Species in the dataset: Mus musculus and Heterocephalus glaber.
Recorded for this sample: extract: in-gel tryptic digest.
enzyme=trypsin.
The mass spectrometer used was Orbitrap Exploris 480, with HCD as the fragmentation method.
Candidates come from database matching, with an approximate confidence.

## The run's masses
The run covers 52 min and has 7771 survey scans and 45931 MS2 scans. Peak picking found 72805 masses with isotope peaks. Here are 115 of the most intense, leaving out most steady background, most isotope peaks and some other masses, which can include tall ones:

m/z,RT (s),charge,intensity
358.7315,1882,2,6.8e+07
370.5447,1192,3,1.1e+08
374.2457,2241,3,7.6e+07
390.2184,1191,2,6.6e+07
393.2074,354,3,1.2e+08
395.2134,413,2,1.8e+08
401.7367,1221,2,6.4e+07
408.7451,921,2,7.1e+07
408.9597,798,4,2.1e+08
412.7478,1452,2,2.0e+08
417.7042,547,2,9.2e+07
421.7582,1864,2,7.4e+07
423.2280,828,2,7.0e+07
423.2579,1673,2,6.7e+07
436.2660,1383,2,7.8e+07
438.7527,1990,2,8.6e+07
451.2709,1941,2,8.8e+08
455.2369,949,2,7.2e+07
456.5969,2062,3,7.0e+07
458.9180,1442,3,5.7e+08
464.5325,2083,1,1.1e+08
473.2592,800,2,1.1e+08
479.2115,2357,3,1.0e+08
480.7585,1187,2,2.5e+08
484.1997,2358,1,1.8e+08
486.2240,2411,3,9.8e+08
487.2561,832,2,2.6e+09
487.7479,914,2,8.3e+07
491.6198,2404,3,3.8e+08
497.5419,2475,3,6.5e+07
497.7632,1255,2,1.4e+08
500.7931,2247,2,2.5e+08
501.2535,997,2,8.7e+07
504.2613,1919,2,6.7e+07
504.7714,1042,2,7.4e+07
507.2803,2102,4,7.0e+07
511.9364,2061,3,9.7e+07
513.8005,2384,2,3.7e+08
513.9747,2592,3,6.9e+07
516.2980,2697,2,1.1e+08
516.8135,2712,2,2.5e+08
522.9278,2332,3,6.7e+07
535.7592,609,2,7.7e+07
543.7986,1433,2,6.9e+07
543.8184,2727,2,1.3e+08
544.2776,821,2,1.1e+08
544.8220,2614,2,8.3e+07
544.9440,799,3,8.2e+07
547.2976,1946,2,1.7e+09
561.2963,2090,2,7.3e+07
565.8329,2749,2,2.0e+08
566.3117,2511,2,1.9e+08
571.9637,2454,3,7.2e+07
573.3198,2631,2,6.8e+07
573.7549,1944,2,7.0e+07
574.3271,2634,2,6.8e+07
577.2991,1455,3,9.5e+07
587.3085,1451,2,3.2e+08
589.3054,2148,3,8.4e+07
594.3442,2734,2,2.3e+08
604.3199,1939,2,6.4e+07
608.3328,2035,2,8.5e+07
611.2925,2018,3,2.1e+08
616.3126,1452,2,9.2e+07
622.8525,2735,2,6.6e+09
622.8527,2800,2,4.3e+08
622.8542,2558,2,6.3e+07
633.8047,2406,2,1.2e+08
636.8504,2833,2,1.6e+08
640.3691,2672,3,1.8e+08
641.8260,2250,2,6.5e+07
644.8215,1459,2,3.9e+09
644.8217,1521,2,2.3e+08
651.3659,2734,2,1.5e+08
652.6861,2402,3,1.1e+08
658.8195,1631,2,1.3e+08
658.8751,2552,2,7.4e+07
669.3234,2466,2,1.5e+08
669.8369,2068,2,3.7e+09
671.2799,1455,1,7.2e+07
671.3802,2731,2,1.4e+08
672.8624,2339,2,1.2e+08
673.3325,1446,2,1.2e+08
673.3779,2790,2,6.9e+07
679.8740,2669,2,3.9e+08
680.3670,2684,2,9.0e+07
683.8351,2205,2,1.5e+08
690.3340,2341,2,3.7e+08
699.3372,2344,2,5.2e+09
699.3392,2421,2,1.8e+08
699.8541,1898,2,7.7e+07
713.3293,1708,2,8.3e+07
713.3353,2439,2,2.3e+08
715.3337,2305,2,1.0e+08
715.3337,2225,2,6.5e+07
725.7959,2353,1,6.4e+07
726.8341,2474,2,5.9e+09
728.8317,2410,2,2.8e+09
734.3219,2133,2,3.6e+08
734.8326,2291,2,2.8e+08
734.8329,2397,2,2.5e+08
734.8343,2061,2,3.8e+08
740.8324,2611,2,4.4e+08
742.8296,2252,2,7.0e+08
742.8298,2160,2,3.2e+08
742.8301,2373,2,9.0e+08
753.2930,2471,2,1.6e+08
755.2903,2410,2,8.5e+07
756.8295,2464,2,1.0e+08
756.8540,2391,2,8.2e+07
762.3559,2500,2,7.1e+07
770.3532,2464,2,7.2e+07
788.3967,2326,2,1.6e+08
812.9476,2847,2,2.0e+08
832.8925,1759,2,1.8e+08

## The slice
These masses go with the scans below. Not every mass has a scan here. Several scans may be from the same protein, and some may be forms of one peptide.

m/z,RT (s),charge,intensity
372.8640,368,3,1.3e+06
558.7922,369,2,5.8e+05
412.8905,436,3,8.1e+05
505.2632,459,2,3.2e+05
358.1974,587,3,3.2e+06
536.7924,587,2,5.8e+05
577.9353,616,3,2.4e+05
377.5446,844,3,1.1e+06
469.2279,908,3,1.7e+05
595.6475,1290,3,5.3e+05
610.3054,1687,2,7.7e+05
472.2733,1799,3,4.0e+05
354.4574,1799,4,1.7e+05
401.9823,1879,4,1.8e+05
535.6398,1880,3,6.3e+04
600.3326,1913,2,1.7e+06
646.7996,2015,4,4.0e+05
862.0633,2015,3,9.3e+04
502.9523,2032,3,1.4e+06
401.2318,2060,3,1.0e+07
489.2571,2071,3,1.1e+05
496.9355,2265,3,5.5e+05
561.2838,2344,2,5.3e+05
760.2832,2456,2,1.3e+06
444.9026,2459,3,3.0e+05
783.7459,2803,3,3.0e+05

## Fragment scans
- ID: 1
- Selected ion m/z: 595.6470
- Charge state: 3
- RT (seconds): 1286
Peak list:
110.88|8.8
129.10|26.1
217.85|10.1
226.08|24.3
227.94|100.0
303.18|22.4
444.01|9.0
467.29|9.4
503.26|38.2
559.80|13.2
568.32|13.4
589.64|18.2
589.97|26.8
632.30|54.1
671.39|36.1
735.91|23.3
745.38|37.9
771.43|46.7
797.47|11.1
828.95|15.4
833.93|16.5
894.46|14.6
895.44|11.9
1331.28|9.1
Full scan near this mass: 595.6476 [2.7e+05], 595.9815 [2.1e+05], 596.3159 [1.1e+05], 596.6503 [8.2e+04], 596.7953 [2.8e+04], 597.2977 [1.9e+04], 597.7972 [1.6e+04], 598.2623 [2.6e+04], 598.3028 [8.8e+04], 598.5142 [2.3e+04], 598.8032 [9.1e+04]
Candidate: ENAELRAQKLEAEQR (confidence 99%)
Protein: Plasmalemma vesicle-associated protein isoform X1 (Plvap, A0AAX6QDD2, Heterocephalus glaber)
Peak assignments:
| m/z | ion |
|---|---|
| 226.08 | b2-H2O |
| 303.18 | y2 |
| 503.26 | y4 |
| 568.32 | b10-H2O++ |
| 589.64 | precursor-H2O+++ |
| 589.97 | precursor-NH3+++ |
| 632.30 | y5 |
| 671.39 | y11++ |
| 735.91 | y12++ |
| 745.38 | y6 |
| 771.43 | y13++ |
| 895.44 | b8-NH3 |

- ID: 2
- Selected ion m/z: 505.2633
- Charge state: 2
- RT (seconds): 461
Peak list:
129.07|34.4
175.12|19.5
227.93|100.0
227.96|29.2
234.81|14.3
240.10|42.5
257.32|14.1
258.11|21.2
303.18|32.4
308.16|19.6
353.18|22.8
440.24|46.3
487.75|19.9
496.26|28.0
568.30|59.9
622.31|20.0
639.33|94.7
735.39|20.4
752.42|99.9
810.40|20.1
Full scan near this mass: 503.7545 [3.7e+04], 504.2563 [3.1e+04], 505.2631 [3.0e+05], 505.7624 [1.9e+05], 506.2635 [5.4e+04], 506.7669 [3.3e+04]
Candidate: EQLAQHQR (confidence 98%)
Protein: Plasmalemma vesicle-associated protein isoform X1 (Plvap, A0AAX6QDD2, Heterocephalus glaber)
Peak assignments:
| m/z | ion |
|---|---|
| 175.12 | y1 |
| 240.10 | b2-H2O |
| 258.11 | b2 |
| 303.18 | y2 |
| 353.18 | b3-H2O |
| 440.24 | y3 |
| 496.26 | precursor-H2O++ |
| 568.30 | y4 |
| 622.31 | y5-NH3 |
| 639.33 | y5 |
| 735.39 | y6-NH3 |
| 752.42 | y6 |

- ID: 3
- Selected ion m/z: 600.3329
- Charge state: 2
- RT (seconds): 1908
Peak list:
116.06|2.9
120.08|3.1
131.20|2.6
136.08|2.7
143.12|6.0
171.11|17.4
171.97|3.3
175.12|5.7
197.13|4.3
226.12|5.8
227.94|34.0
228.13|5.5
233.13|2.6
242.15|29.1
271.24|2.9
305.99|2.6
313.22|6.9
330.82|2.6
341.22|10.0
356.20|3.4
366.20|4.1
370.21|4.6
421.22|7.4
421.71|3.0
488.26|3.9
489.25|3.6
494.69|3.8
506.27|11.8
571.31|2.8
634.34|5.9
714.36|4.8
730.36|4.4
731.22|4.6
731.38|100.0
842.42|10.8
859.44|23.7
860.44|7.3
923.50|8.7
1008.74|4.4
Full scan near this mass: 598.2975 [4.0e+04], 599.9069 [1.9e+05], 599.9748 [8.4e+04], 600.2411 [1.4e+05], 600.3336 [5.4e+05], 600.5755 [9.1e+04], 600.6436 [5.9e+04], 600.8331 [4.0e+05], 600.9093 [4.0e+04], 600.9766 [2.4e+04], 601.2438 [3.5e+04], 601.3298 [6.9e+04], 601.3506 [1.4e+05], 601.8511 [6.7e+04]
Candidate: GLAVQPGAPYAR (confidence 99%)
Protein: Plasmalemma vesicle-associated protein isoform X1 (Plvap, A0AAX6QDD2, Heterocephalus glaber)
Peak assignments:
| m/z | ion |
|---|---|
| 136.08 | immonium Y |
| 143.12 | a2 |
| 171.11 | b2 |
| 175.12 | y1 |
| 226.12 | int. QP |
| 228.13 | int. VQ |
| 242.15 | b3 |
| 313.22 | a4 |
| 341.22 | b4 |
| 366.20 | y7++ |
| 421.71 | y8-NH3++ |
| 489.25 | y4-NH3 |
| 506.27 | y4 |
| 634.34 | y6 |
| 714.36 | y7-NH3 |
| 731.38 | y7 |
| 842.42 | y8-NH3 |
| 859.44 | y8 |

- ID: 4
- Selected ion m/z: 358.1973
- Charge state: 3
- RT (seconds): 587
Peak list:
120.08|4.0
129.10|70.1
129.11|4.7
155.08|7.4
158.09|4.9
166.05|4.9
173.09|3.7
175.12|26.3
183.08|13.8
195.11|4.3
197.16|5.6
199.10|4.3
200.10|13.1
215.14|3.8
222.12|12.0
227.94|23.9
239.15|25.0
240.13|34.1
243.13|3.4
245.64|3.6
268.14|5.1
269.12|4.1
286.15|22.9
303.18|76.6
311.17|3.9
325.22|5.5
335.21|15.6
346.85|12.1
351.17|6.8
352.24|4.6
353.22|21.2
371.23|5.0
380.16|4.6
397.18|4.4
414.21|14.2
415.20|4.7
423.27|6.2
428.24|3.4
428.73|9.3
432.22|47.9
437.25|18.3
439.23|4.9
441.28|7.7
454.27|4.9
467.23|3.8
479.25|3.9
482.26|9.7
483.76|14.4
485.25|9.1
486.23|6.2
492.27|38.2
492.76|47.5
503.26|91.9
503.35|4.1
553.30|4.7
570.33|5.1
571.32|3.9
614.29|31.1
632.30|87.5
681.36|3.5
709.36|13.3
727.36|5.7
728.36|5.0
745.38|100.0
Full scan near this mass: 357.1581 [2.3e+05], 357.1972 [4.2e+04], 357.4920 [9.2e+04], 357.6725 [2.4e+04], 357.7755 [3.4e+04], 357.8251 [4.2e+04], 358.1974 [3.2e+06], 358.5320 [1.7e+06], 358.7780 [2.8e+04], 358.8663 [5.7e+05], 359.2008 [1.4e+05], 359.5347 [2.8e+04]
Against scan 1, this peptide measures about 712.35 Da lighter. The peaks in common include that scan's y2, y4, y5 and y6.
Candidate: AQKLEAEQR (confidence 99%)
Protein: Plasmalemma vesicle-associated protein isoform X1 (Plvap, A0AAX6QDD2, Heterocephalus glaber)
Peak assignments:
| m/z | ion |
|---|---|
| 129.11 | immonium R |
| 158.09 | y1-NH3 |
| 175.12 | y1 |
| 183.08 | b2-NH3 |
| 200.10 | b2 |
| 215.14 | int. LE-CO |
| 243.13 | int. LE |
| 286.15 | y2-NH3 |
| 303.18 | y2 |
| 311.17 | b3-NH3 |
| 414.21 | y3-H2O |
| 423.27 | b4-H2O |
| 428.24 | y7-H2O++ |
| 428.73 | y7-NH3++ |
| 432.22 | y3 |
| 437.25 | y7++ |
| 441.28 | b4 |
| 485.25 | y4-H2O |
| 486.23 | y4-NH3 |
| 492.27 | y8-H2O++ |
| 492.76 | y8-NH3++ |
| 503.26 | y4 |
| 553.30 | b5-NH3 |
| 614.29 | y5-H2O |
| 632.30 | y5 |
| 728.36 | y6-NH3 |
| 745.38 | y6 |

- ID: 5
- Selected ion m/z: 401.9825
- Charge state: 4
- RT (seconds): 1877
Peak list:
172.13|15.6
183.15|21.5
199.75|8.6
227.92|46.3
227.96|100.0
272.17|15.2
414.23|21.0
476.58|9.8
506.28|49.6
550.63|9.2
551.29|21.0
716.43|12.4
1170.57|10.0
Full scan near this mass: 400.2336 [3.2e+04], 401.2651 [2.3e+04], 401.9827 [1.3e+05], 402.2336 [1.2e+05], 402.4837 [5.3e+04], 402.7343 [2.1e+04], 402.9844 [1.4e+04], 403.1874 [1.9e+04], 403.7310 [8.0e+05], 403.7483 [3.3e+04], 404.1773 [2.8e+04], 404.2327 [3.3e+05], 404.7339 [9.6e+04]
Candidate: VNHISPIQPIPHPR (confidence 90%)
Protein: Palmdelphin (PALMD, A0A0P6JV52, Heterocephalus glaber)
Peak assignments:
| m/z | ion |
|---|---|
| 272.17 | y2 |
| 414.23 | y7-NH3++ |
| 506.28 | y4 |
| 551.29 | b5 |
| 716.43 | y6 |

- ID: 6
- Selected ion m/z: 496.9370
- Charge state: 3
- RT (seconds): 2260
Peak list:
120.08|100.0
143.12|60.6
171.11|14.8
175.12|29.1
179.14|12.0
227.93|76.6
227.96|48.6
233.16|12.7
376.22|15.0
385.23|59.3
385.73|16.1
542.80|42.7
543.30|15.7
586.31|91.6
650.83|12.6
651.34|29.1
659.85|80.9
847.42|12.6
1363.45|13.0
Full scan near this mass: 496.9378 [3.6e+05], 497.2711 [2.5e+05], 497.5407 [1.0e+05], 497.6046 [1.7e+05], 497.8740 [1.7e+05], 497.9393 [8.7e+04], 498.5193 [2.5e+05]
Candidate: GLFSSLDHTSIRR (confidence 90%)
Protein: Cytochrome c1, heme protein, mitochondrial (CYC1, A0A0P6JCE4, Heterocephalus glaber)
Peak assignments:
| m/z | ion |
|---|---|
| 120.08 | immonium F |
| 143.12 | a2 |
| 171.11 | b2 |
| 175.12 | y1 |
| 376.22 | y6-H2O++ |
| 385.23 | y6++ |
| 542.80 | y9++ |
| 586.31 | y10++ |
| 651.34 | y11-NH3++ |
| 659.85 | y11++ |

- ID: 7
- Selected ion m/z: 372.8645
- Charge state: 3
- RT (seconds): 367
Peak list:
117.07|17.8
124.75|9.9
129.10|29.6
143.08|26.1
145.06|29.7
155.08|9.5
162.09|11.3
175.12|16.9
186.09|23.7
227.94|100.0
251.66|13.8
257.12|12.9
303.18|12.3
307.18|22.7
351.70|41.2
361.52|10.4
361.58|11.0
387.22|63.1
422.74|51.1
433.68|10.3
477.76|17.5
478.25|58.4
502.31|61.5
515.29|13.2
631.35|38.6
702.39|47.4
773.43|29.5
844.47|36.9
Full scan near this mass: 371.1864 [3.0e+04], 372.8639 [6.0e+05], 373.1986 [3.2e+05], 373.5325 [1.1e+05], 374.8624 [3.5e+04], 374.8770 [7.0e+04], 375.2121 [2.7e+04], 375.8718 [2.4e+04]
Candidate: SGQAAAEKAQR (confidence 99%)
Protein: Plasmalemma vesicle-associated protein isoform X1 (Plvap, A0AAX6QDD2, Heterocephalus glaber)
Peak assignments:
| m/z | ion |
|---|---|
| 117.07 | a2 |
| 143.08 | int. AA |
| 145.06 | b2 |
| 175.12 | y1 |
| 186.09 | int. GQ |
| 251.66 | y4++ |
| 303.18 | y2 |
| 307.18 | y5-H2O++ |
| 351.70 | y6++ |
| 387.22 | y7++ |
| 422.74 | y8++ |
| 477.76 | y9-H2O++ |
| 478.25 | y9-NH3++ |
| 502.31 | y4 |
| 631.35 | y5 |
| 702.39 | y6 |
| 773.43 | y7 |
| 844.47 | y8 |

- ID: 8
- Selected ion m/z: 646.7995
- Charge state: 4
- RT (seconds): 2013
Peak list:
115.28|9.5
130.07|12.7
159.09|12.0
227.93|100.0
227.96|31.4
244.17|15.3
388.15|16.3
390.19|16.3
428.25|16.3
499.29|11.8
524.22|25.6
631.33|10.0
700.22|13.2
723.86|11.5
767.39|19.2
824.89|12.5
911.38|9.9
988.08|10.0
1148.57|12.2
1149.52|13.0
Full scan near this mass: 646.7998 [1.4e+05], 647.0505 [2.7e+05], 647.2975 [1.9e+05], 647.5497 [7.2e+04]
Candidate: KM(+15.99)M(+15.99)TPWEDSNAIQDKYDAPSPK (confidence 90%)
Protein: Palmdelphin (PALMD, A0A0P6JV52, Heterocephalus glaber)
Peak assignments:
| m/z | ion |
|---|---|
| 159.09 | immonium W |
| 244.17 | y2 |
| 388.15 | int. DSNA |
| 428.25 | y4 |
| 499.29 | y5 |
| 524.22 | b4 |
| 631.33 | y11++ |
| 723.86 | y13++ |
| 767.39 | y14++ |
| 824.89 | y15++ |
| 1148.57 | y10 |

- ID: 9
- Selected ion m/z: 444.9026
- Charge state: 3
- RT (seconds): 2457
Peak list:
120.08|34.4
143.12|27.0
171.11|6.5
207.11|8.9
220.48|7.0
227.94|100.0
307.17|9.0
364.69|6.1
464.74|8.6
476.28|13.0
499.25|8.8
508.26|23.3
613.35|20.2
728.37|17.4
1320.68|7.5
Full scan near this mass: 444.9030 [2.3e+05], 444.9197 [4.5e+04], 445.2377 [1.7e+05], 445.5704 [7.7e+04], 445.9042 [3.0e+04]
Relative to scan 6, the neutral mass is about 156.10 Da lighter. Recurring here: that scan's b2. Moved by the same mass, divided by the ion's charge: scan 6's y6++ to 307.17 (y5++ here), y9++ to 464.74 (y8++ here), y10++ to 508.26 (y9++ here).
Candidate: GLFSSLDHTSIR (confidence 99%)
Protein: Cytochrome c1, heme protein, mitochondrial (CYC1, A0A0P6JCE4, Heterocephalus glaber)
Peak assignments:
| m/z | ion |
|---|---|
| 120.08 | immonium F |
| 143.12 | a2 |
| 171.11 | b2 |
| 307.17 | y5++ |
| 364.69 | y6++ |
| 464.74 | y8++ |
| 476.28 | y4 |
| 499.25 | y9-H2O++ |
| 508.26 | y9++ |
| 613.35 | y5 |
| 728.37 | y6 |

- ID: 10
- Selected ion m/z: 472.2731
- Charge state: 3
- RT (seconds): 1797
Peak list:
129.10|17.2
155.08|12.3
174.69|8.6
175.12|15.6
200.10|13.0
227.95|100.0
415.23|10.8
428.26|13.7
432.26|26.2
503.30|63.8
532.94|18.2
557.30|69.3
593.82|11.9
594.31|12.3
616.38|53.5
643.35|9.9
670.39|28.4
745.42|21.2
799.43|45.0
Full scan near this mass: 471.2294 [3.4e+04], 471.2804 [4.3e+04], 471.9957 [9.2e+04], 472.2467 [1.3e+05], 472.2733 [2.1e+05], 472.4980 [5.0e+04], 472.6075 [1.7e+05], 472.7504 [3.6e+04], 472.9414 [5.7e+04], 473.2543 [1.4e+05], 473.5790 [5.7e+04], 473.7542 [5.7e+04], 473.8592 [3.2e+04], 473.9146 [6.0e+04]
Candidate: GRTLEIELAKER (confidence 99%)
Protein: Plasmalemma vesicle-associated protein isoform X1 (Plvap, A0AAX6QDD2, Heterocephalus glaber)
Peak assignments:
| m/z | ion |
|---|---|
| 175.12 | y1 |
| 415.23 | y3-NH3 |
| 428.26 | b4 |
| 432.26 | y3 |
| 503.30 | y4 |
| 557.30 | b5 |
| 616.38 | y5 |
| 670.39 | b6 |
| 745.42 | y6 |
| 799.43 | b7 |

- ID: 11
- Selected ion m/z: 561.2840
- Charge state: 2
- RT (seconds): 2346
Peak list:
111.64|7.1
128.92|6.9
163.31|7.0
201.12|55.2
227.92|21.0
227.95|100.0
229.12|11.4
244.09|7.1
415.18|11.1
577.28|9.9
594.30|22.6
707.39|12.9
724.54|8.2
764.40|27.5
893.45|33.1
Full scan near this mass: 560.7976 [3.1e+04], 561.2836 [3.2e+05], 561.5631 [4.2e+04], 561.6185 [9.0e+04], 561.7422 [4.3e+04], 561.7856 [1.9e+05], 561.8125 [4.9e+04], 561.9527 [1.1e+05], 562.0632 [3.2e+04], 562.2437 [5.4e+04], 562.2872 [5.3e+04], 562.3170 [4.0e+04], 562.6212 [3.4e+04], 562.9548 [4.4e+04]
Candidate: DLEGINASFR (confidence 90%)
Protein: Plasmalemma vesicle-associated protein isoform X1 (Plvap, A0AAX6QDD2, Heterocephalus glaber)
Peak assignments:
| m/z | ion |
|---|---|
| 201.12 | a2 |
| 229.12 | b2 |
| 415.18 | b4 |
| 577.28 | y5-NH3 |
| 594.30 | y5 |
| 707.39 | y6 |
| 764.40 | y7 |
| 893.45 | y8 |

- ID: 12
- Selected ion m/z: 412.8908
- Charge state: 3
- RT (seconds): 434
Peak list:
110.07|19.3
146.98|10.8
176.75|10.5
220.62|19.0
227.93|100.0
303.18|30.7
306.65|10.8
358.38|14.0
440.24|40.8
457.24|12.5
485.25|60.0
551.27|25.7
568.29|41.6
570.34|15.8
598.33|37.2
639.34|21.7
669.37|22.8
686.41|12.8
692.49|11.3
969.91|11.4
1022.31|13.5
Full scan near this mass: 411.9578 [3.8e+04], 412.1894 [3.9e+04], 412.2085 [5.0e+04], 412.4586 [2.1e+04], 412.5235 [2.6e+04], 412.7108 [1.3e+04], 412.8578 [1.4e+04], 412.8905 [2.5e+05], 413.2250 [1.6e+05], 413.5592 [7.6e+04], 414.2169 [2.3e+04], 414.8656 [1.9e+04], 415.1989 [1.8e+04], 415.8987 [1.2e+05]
Relative to scan 2, this peptide measures about 227.14 Da heavier. Shared peaks include scan 2's y2, y3, y4 and y5. Moved by the same mass: scan 2's b2 to 485.25 (b4 here).
Candidate: AREQLAQHQR (confidence 99%)
Protein: Plasmalemma vesicle-associated protein isoform X1 (Plvap, A0AAX6QDD2, Heterocephalus glaber)
Peak assignments:
| m/z | ion |
|---|---|
| 110.07 | immonium H |
| 220.62 | y3++ |
| 303.18 | y2 |
| 440.24 | y3 |
| 485.25 | b4 |
| 551.27 | y4-NH3 |
| 568.29 | y4 |
| 570.34 | a5 |
| 598.33 | b5 |
| 639.34 | y5 |
| 669.37 | b6 |

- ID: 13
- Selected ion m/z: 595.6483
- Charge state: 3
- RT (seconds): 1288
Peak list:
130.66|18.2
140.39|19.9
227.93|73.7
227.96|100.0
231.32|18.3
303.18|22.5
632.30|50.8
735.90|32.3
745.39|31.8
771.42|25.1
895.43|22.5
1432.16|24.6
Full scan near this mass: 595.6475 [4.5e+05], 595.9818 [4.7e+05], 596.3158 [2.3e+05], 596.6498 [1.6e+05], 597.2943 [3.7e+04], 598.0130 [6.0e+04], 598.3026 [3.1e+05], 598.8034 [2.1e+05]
Same precursor as scan 1 and at about the same time. The peaks in common include that scan's y2, y5, y6, y12++ and y13++.
Candidate: ENAELRAQKLEAEQR (confidence 90%)
Protein: Plasmalemma vesicle-associated protein isoform X1 (Plvap, A0AAX6QDD2, Heterocephalus glaber)
Peak assignments:
| m/z | ion |
|---|---|
| 303.18 | y2 |
| 632.30 | y5 |
| 735.90 | y12++ |
| 745.39 | y6 |
| 771.42 | y13++ |
| 895.43 | b8-NH3 |

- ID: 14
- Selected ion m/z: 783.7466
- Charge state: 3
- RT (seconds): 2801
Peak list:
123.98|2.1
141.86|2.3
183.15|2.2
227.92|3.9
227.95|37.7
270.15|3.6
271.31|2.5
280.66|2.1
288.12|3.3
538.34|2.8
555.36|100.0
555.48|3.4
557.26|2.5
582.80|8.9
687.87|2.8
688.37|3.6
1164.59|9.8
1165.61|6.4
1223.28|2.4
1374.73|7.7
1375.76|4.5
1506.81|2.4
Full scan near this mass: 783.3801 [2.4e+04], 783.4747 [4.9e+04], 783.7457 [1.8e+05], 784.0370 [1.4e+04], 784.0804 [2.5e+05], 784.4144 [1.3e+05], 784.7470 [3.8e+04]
Candidate: TGESTVLSSIPLPSDDFKGTGIK (confidence 60%) / anything else (confidence 40%)
Protein: Palmdelphin (PALMD, A0A0P6JV52, Heterocephalus glaber), if the peptide is right
Peak assignments:
| m/z | ion |
|---|---|
| 288.12 | b3 |
| 557.26 | b6-H2O |
| 582.80 | y11++ |
| 687.87 | y13++ |
| 688.37 | y13++ isotope |
| 1164.59 | y11 |
| 1374.73 | y13 |

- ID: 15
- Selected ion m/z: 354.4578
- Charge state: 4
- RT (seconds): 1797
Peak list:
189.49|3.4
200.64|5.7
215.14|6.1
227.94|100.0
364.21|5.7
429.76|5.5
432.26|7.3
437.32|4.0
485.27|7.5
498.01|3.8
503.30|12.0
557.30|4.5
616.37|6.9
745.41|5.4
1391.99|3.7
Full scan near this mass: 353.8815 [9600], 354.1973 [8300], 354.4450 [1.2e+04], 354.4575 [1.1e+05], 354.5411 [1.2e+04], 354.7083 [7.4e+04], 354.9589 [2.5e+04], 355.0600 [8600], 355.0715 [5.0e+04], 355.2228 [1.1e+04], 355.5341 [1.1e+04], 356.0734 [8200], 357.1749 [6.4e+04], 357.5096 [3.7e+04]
The same neutral mass as scan 10, at another charge and at about the same time. The peaks in common include scan 10's b5, y3, y4, y5 and y6.
Candidate: GRTLEIELAKER (confidence 90%)
Protein: Plasmalemma vesicle-associated protein isoform X1 (Plvap, A0AAX6QDD2, Heterocephalus glaber)
Peak assignments:
| m/z | ion |
|---|---|
| 364.21 | y6-H2O++ |
| 429.76 | y7++ |
| 432.26 | y3 |
| 485.27 | y8-H2O++ |
| 503.30 | y4 |
| 557.30 | b5 |
| 616.37 | y5 |
| 745.41 | y6 |

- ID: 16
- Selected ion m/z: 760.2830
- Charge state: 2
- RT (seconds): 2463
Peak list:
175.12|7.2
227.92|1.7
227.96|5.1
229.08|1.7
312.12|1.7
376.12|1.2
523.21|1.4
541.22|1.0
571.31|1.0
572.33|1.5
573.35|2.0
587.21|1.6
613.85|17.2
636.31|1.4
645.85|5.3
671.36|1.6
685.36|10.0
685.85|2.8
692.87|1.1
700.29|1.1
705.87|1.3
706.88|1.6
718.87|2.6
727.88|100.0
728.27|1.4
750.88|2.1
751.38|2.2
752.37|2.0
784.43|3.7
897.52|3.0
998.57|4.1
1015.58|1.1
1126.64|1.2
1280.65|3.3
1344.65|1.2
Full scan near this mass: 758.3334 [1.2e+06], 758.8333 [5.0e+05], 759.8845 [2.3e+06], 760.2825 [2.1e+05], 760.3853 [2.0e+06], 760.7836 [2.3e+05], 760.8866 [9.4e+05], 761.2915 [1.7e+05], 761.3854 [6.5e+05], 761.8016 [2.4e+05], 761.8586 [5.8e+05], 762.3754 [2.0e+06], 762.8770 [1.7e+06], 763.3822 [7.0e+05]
Candidate: no reliable match

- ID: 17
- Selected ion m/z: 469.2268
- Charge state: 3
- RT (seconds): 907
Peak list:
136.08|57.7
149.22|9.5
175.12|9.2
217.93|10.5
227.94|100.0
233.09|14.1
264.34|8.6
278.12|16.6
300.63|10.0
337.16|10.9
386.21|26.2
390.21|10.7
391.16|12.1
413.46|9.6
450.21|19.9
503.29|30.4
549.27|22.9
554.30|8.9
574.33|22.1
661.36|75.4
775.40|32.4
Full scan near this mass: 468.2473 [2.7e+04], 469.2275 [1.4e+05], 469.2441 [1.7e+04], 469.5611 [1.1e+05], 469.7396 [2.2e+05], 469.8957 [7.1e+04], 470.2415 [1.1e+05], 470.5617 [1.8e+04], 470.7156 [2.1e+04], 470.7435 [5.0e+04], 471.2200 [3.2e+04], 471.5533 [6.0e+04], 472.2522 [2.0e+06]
Candidate: none found

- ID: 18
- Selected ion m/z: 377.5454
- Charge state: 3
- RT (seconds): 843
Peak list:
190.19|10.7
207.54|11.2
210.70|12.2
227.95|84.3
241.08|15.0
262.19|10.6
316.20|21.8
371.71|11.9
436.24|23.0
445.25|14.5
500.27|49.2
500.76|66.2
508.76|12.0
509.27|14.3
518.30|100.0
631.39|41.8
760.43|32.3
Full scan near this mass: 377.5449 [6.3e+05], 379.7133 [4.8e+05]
Candidate: IQEEISQKR (confidence 99%)
Protein: Palmdelphin (PALMD, A0A0P6JV52, Heterocephalus glaber)
Peak assignments:
| m/z | ion |
|---|---|
| 316.20 | y5++ |
| 371.71 | y6-H2O++ |
| 436.24 | y7-H2O++ |
| 500.27 | y8-H2O++ |
| 500.76 | y8-NH3++ |
| 509.27 | y8++ |
| 518.30 | y4 |
| 631.39 | y5 |
| 760.43 | y6 |

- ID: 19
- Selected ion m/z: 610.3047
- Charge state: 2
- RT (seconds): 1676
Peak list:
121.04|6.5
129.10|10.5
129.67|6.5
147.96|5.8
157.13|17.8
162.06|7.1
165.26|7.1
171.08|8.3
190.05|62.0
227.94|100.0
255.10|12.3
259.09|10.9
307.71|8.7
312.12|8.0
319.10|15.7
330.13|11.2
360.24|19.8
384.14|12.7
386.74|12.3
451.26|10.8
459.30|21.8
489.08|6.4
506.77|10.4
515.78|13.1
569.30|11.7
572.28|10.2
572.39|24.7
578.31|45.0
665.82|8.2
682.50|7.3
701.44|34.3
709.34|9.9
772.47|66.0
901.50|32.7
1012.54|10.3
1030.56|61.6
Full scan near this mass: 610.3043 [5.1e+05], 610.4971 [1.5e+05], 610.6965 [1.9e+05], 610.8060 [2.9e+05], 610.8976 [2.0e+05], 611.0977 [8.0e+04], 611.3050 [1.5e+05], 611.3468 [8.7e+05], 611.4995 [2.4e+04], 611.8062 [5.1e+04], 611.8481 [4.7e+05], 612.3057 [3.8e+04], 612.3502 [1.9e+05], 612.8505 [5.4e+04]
Candidate: (+42.01)-M(+15.99)EEAELVKGR (confidence 99%)
Protein: Palmdelphin (PALMD, A0A0P6JV52, Heterocephalus glaber)
Peak assignments:
| m/z | ion |
|---|---|
| 162.06 | a1 |
| 190.05 | b1 |
| 255.10 | b2-CH4SO |
| 259.09 | int. EE |
| 312.12 | int. EEA-H2O |
| 319.10 | b2 |
| 330.13 | int. EEA |
| 360.24 | y3 |
| 384.14 | b3-CH4SO |
| 386.74 | y7++ |
| 451.26 | y8++ |
| 459.30 | y4 |
| 506.77 | y9-H2O++ |
| 515.78 | y9++ |
| 572.39 | y5 |
| 578.31 | precursor-CH4SO++ |
| 701.44 | y6 |
| 772.47 | y7 |
| 901.50 | y8 |
| 1012.54 | y9-H2O |
| 1030.56 | y9 |

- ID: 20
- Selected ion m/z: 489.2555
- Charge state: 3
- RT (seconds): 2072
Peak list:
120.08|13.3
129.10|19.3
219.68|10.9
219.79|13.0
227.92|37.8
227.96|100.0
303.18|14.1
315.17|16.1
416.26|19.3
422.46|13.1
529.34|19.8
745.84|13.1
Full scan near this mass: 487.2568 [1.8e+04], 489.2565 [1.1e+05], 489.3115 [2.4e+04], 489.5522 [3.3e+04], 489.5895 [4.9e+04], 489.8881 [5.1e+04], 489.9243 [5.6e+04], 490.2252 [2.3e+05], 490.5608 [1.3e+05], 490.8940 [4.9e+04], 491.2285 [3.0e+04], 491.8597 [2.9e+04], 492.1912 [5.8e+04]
Candidate: AKDSIM(+15.99)QM(+15.99)LLGAR (confidence 85%) / anything else (confidence 15%)
Protein: Plasmalemma vesicle-associated protein isoform X1 (Plvap, A0AAX6QDD2, Heterocephalus glaber)
Peak assignments:
| m/z | ion |
|---|---|
| 303.18 | y3 |
| 315.17 | b3 |
| 416.26 | y4 |
| 529.34 | y5 |

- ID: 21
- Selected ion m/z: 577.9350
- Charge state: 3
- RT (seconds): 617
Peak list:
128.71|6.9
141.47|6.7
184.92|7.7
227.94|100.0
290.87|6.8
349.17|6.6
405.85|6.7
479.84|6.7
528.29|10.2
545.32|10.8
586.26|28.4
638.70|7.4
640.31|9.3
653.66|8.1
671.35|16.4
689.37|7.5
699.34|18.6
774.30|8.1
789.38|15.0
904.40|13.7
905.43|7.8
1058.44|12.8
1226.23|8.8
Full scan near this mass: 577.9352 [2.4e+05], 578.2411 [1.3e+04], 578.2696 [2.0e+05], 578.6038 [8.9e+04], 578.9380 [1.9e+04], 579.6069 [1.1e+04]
Candidate: ERNEGLEDDEQNRK (confidence 90%)
Protein: Palmdelphin (PALMD, A0A0P6JV52, Heterocephalus glaber)
Peak assignments:
| m/z | ion |
|---|---|
| 528.29 | y4-NH3 |
| 545.32 | y4 |
| 586.26 | b5 |
| 699.34 | b6 |
| 789.38 | y6 |
| 904.40 | y7 |
| 1058.44 | b9 |

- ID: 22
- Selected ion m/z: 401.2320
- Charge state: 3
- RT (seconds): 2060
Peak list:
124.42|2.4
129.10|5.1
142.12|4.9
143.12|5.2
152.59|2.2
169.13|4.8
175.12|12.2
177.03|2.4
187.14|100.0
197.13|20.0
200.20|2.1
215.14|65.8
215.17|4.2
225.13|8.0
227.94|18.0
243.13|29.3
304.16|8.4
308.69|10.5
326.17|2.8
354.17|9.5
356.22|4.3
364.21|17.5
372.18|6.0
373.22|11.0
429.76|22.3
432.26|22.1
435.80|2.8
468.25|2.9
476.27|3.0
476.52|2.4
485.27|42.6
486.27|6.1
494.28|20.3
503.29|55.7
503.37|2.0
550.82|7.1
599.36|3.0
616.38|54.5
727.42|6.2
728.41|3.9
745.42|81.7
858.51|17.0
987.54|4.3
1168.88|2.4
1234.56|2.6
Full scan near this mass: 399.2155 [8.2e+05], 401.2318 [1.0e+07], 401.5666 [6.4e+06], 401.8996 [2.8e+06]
Relative to scan 10, the neutral mass is about 213.12 Da lighter. Recurring here: scan 10's y1, y3, y4, y5 and y6. Moved by the same mass: scan 10's b4 to 215.14 (b2 here).
Candidate: TLEIELAKER (confidence 99%)
Protein: Plasmalemma vesicle-associated protein isoform X1 (Plvap, A0AAX6QDD2, Heterocephalus glaber)
Peak assignments:
| m/z | ion |
|---|---|
| 175.12 | y1 |
| 187.14 | a2 |
| 197.13 | b2-H2O |
| 215.14 | b2 |
| 225.13 | int. LE-H2O |
| 243.13 | int. LE |
| 304.16 | y2 |
| 308.69 | y5++ |
| 326.17 | b3-H2O |
| 354.17 | int. EIE-H2O |
| 356.22 | int. LEI |
| 364.21 | y6-H2O++ |
| 372.18 | int. EIE |
| 373.22 | y6++ |
| 429.76 | y7++ |
| 432.26 | y3 |
| 485.27 | y8-H2O++ |
| 486.27 | y4-NH3 |
| 494.28 | y8++ |
| 503.29 | y4 |
| 550.82 | y9++ |
| 616.38 | y5 |
| 727.42 | y6-H2O |
| 745.42 | y6 |
| 858.51 | y7 |
| 987.54 | y8 |

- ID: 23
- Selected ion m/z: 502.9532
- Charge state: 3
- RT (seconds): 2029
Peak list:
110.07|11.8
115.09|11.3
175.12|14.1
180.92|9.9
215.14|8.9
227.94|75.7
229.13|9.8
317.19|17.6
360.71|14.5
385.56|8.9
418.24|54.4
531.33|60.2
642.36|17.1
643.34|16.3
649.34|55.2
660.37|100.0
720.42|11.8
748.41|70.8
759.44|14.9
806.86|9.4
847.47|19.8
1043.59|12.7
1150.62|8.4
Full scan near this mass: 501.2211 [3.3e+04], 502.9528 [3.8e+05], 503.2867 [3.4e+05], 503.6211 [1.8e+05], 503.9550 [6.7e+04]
Candidate: AAALHGQVVELTAAR (confidence 99%)
Protein: Plasmalemma vesicle-associated protein isoform X1 (Plvap, A0AAX6QDD2, Heterocephalus glaber)
Peak assignments:
| m/z | ion |
|---|---|
| 110.07 | immonium H |
| 115.09 | a2 |
| 175.12 | y1 |
| 215.14 | int. LT |
| 229.13 | y2-NH3 |
| 317.19 | y3 |
| 418.24 | y4 |
| 531.33 | y5 |
| 642.36 | y6-H2O |
| 643.34 | y6-NH3 |
| 649.34 | b7 |
| 660.37 | y6 |
| 720.42 | a8 |
| 748.41 | b8 |
| 759.44 | y7 |
| 847.47 | b9 |
| 1043.59 | y10 |

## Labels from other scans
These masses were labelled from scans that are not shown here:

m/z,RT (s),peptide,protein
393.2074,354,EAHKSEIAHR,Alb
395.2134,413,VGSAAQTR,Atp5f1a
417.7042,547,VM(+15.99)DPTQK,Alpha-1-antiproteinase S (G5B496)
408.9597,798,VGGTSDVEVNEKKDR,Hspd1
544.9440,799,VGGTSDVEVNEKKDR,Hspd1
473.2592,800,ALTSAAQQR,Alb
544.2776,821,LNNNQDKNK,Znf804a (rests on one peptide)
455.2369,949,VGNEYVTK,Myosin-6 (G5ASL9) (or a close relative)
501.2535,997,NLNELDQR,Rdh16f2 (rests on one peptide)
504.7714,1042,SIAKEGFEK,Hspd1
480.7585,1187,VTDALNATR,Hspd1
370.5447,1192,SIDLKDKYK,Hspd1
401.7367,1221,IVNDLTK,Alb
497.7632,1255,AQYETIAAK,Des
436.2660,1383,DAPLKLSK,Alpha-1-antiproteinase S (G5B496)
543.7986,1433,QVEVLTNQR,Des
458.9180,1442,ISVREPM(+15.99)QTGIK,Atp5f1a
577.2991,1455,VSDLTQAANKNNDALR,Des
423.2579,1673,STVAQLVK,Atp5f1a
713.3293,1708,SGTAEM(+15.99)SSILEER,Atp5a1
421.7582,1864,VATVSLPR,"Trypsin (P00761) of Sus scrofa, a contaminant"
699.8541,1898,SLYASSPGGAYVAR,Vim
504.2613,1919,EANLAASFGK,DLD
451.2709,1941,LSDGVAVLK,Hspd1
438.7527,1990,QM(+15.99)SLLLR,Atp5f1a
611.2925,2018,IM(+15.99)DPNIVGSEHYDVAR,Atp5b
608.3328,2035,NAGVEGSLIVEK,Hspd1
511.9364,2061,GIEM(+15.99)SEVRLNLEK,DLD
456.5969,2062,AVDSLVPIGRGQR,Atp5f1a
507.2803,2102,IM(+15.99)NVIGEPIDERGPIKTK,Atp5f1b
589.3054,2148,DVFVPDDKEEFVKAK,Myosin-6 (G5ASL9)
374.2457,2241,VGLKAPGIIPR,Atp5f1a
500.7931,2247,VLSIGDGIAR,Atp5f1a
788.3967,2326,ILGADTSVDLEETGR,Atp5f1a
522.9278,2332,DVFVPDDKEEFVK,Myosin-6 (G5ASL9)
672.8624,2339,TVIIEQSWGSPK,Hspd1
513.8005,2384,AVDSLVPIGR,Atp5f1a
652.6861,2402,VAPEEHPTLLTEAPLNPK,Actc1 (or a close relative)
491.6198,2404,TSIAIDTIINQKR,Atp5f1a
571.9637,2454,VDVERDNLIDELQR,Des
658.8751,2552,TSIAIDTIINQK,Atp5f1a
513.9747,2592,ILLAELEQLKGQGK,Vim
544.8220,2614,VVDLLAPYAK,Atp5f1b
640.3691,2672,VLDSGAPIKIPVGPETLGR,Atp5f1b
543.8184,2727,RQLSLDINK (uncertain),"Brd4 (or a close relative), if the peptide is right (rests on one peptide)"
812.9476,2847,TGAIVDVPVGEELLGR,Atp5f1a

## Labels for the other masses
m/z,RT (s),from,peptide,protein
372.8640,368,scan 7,SGQAAAEKAQR,Plvap
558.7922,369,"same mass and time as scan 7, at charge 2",SGQAAAEKAQR,Plvap
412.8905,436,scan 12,AREQLAQHQR,Plvap
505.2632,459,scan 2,EQLAQHQR,Plvap
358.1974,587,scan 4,AQKLEAEQR,Plvap
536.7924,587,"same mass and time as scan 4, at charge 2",AQKLEAEQR,Plvap
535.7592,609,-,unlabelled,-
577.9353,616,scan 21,ERNEGLEDDEQNRK,PALMD
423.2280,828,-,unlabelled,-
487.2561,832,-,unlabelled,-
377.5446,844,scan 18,IQEEISQKR,PALMD
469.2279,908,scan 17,unlabelled,-
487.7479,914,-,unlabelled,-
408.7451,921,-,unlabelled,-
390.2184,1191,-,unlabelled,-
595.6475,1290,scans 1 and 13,ENAELRAQKLEAEQR,Plvap
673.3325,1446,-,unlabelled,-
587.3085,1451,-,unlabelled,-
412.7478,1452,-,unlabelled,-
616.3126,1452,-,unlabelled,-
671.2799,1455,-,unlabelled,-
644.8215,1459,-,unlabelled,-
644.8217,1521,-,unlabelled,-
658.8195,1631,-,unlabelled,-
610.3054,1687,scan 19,(+42.01)-M(+15.99)EEAELVKGR,PALMD
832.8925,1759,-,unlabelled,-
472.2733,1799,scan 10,GRTLEIELAKER,Plvap
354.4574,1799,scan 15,GRTLEIELAKER,Plvap
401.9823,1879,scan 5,VNHISPIQPIPHPR,PALMD
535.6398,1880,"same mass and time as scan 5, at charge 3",VNHISPIQPIPHPR,PALMD
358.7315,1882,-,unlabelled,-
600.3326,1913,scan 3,GLAVQPGAPYAR,Plvap
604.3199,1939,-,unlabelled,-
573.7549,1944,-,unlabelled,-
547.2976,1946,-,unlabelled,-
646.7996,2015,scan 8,KM(+15.99)M(+15.99)TPWEDSNAIQDKYDAPSPK,PALMD
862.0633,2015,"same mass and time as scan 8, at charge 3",KM(+15.99)M(+15.99)TPWEDSNAIQDKYDAPSPK,PALMD
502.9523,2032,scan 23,AAALHGQVVELTAAR,Plvap
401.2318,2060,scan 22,TLEIELAKER,Plvap
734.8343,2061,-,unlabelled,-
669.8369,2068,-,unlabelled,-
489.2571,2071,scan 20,AKDSIM(+15.99)QM(+15.99)LLGAR,Plvap
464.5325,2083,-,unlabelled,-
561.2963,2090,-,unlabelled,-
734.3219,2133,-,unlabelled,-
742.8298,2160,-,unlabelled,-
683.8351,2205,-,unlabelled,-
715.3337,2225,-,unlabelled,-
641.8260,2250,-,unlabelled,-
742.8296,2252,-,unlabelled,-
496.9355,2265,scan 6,GLFSSLDHTSIRR,CYC1
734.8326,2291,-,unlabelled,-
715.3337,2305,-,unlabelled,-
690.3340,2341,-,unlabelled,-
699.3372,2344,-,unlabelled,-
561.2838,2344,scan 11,DLEGINASFR,Plvap
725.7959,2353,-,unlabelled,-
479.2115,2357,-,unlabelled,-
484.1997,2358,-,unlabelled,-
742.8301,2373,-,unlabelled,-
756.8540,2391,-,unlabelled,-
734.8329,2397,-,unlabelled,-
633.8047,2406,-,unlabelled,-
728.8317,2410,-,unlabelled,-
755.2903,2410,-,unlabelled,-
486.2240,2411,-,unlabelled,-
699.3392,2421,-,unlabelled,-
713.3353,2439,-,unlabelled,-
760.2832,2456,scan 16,unlabelled,-
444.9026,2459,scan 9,GLFSSLDHTSIR,CYC1
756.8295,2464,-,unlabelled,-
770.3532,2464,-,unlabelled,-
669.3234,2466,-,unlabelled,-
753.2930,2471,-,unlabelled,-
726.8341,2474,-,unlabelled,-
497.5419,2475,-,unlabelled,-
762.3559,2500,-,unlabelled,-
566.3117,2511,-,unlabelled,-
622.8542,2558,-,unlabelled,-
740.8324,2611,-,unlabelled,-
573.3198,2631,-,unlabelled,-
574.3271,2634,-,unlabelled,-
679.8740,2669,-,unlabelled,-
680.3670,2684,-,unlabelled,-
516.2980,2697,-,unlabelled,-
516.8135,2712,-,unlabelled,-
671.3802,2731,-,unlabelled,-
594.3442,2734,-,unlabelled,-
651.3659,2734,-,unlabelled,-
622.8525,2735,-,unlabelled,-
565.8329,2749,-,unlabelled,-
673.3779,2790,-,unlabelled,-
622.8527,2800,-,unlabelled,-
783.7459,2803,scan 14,TGESTVLSSIPLPSDDFKGTGIK (uncertain),"PALMD, if the peptide is right"
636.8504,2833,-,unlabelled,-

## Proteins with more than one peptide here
- Scans 1, 2, 3, 4, 7, 10, 11, 12, 13, 15, 20, 22 and 23: 11 peptides of Plasmalemma vesicle-associated protein isoform X1 (Plvap, A0AAX6QDD2, Heterocephalus glaber). These scans cover residues 2-13, 67-81, 94-106, 108-117, 165-176, 203-212, 304-318 and 321-331 of its 532 residues.
- Scans 5, 8, 18, 19 and 21: 5 peptides of Palmdelphin (PALMD, A0A0P6JV52, Heterocephalus glaber). These scans cover residues 1-10, 20-28, 158-171, 317-330 and 345-366 of its 551 residues. Scan 14 may belong here too.
- Scans 6 and 9: 2 peptides of Cytochrome c1, heme protein, mitochondrial (CYC1, A0A0P6JCE4, Heterocephalus glaber). These scans cover residues 141-153 of its 366 residues.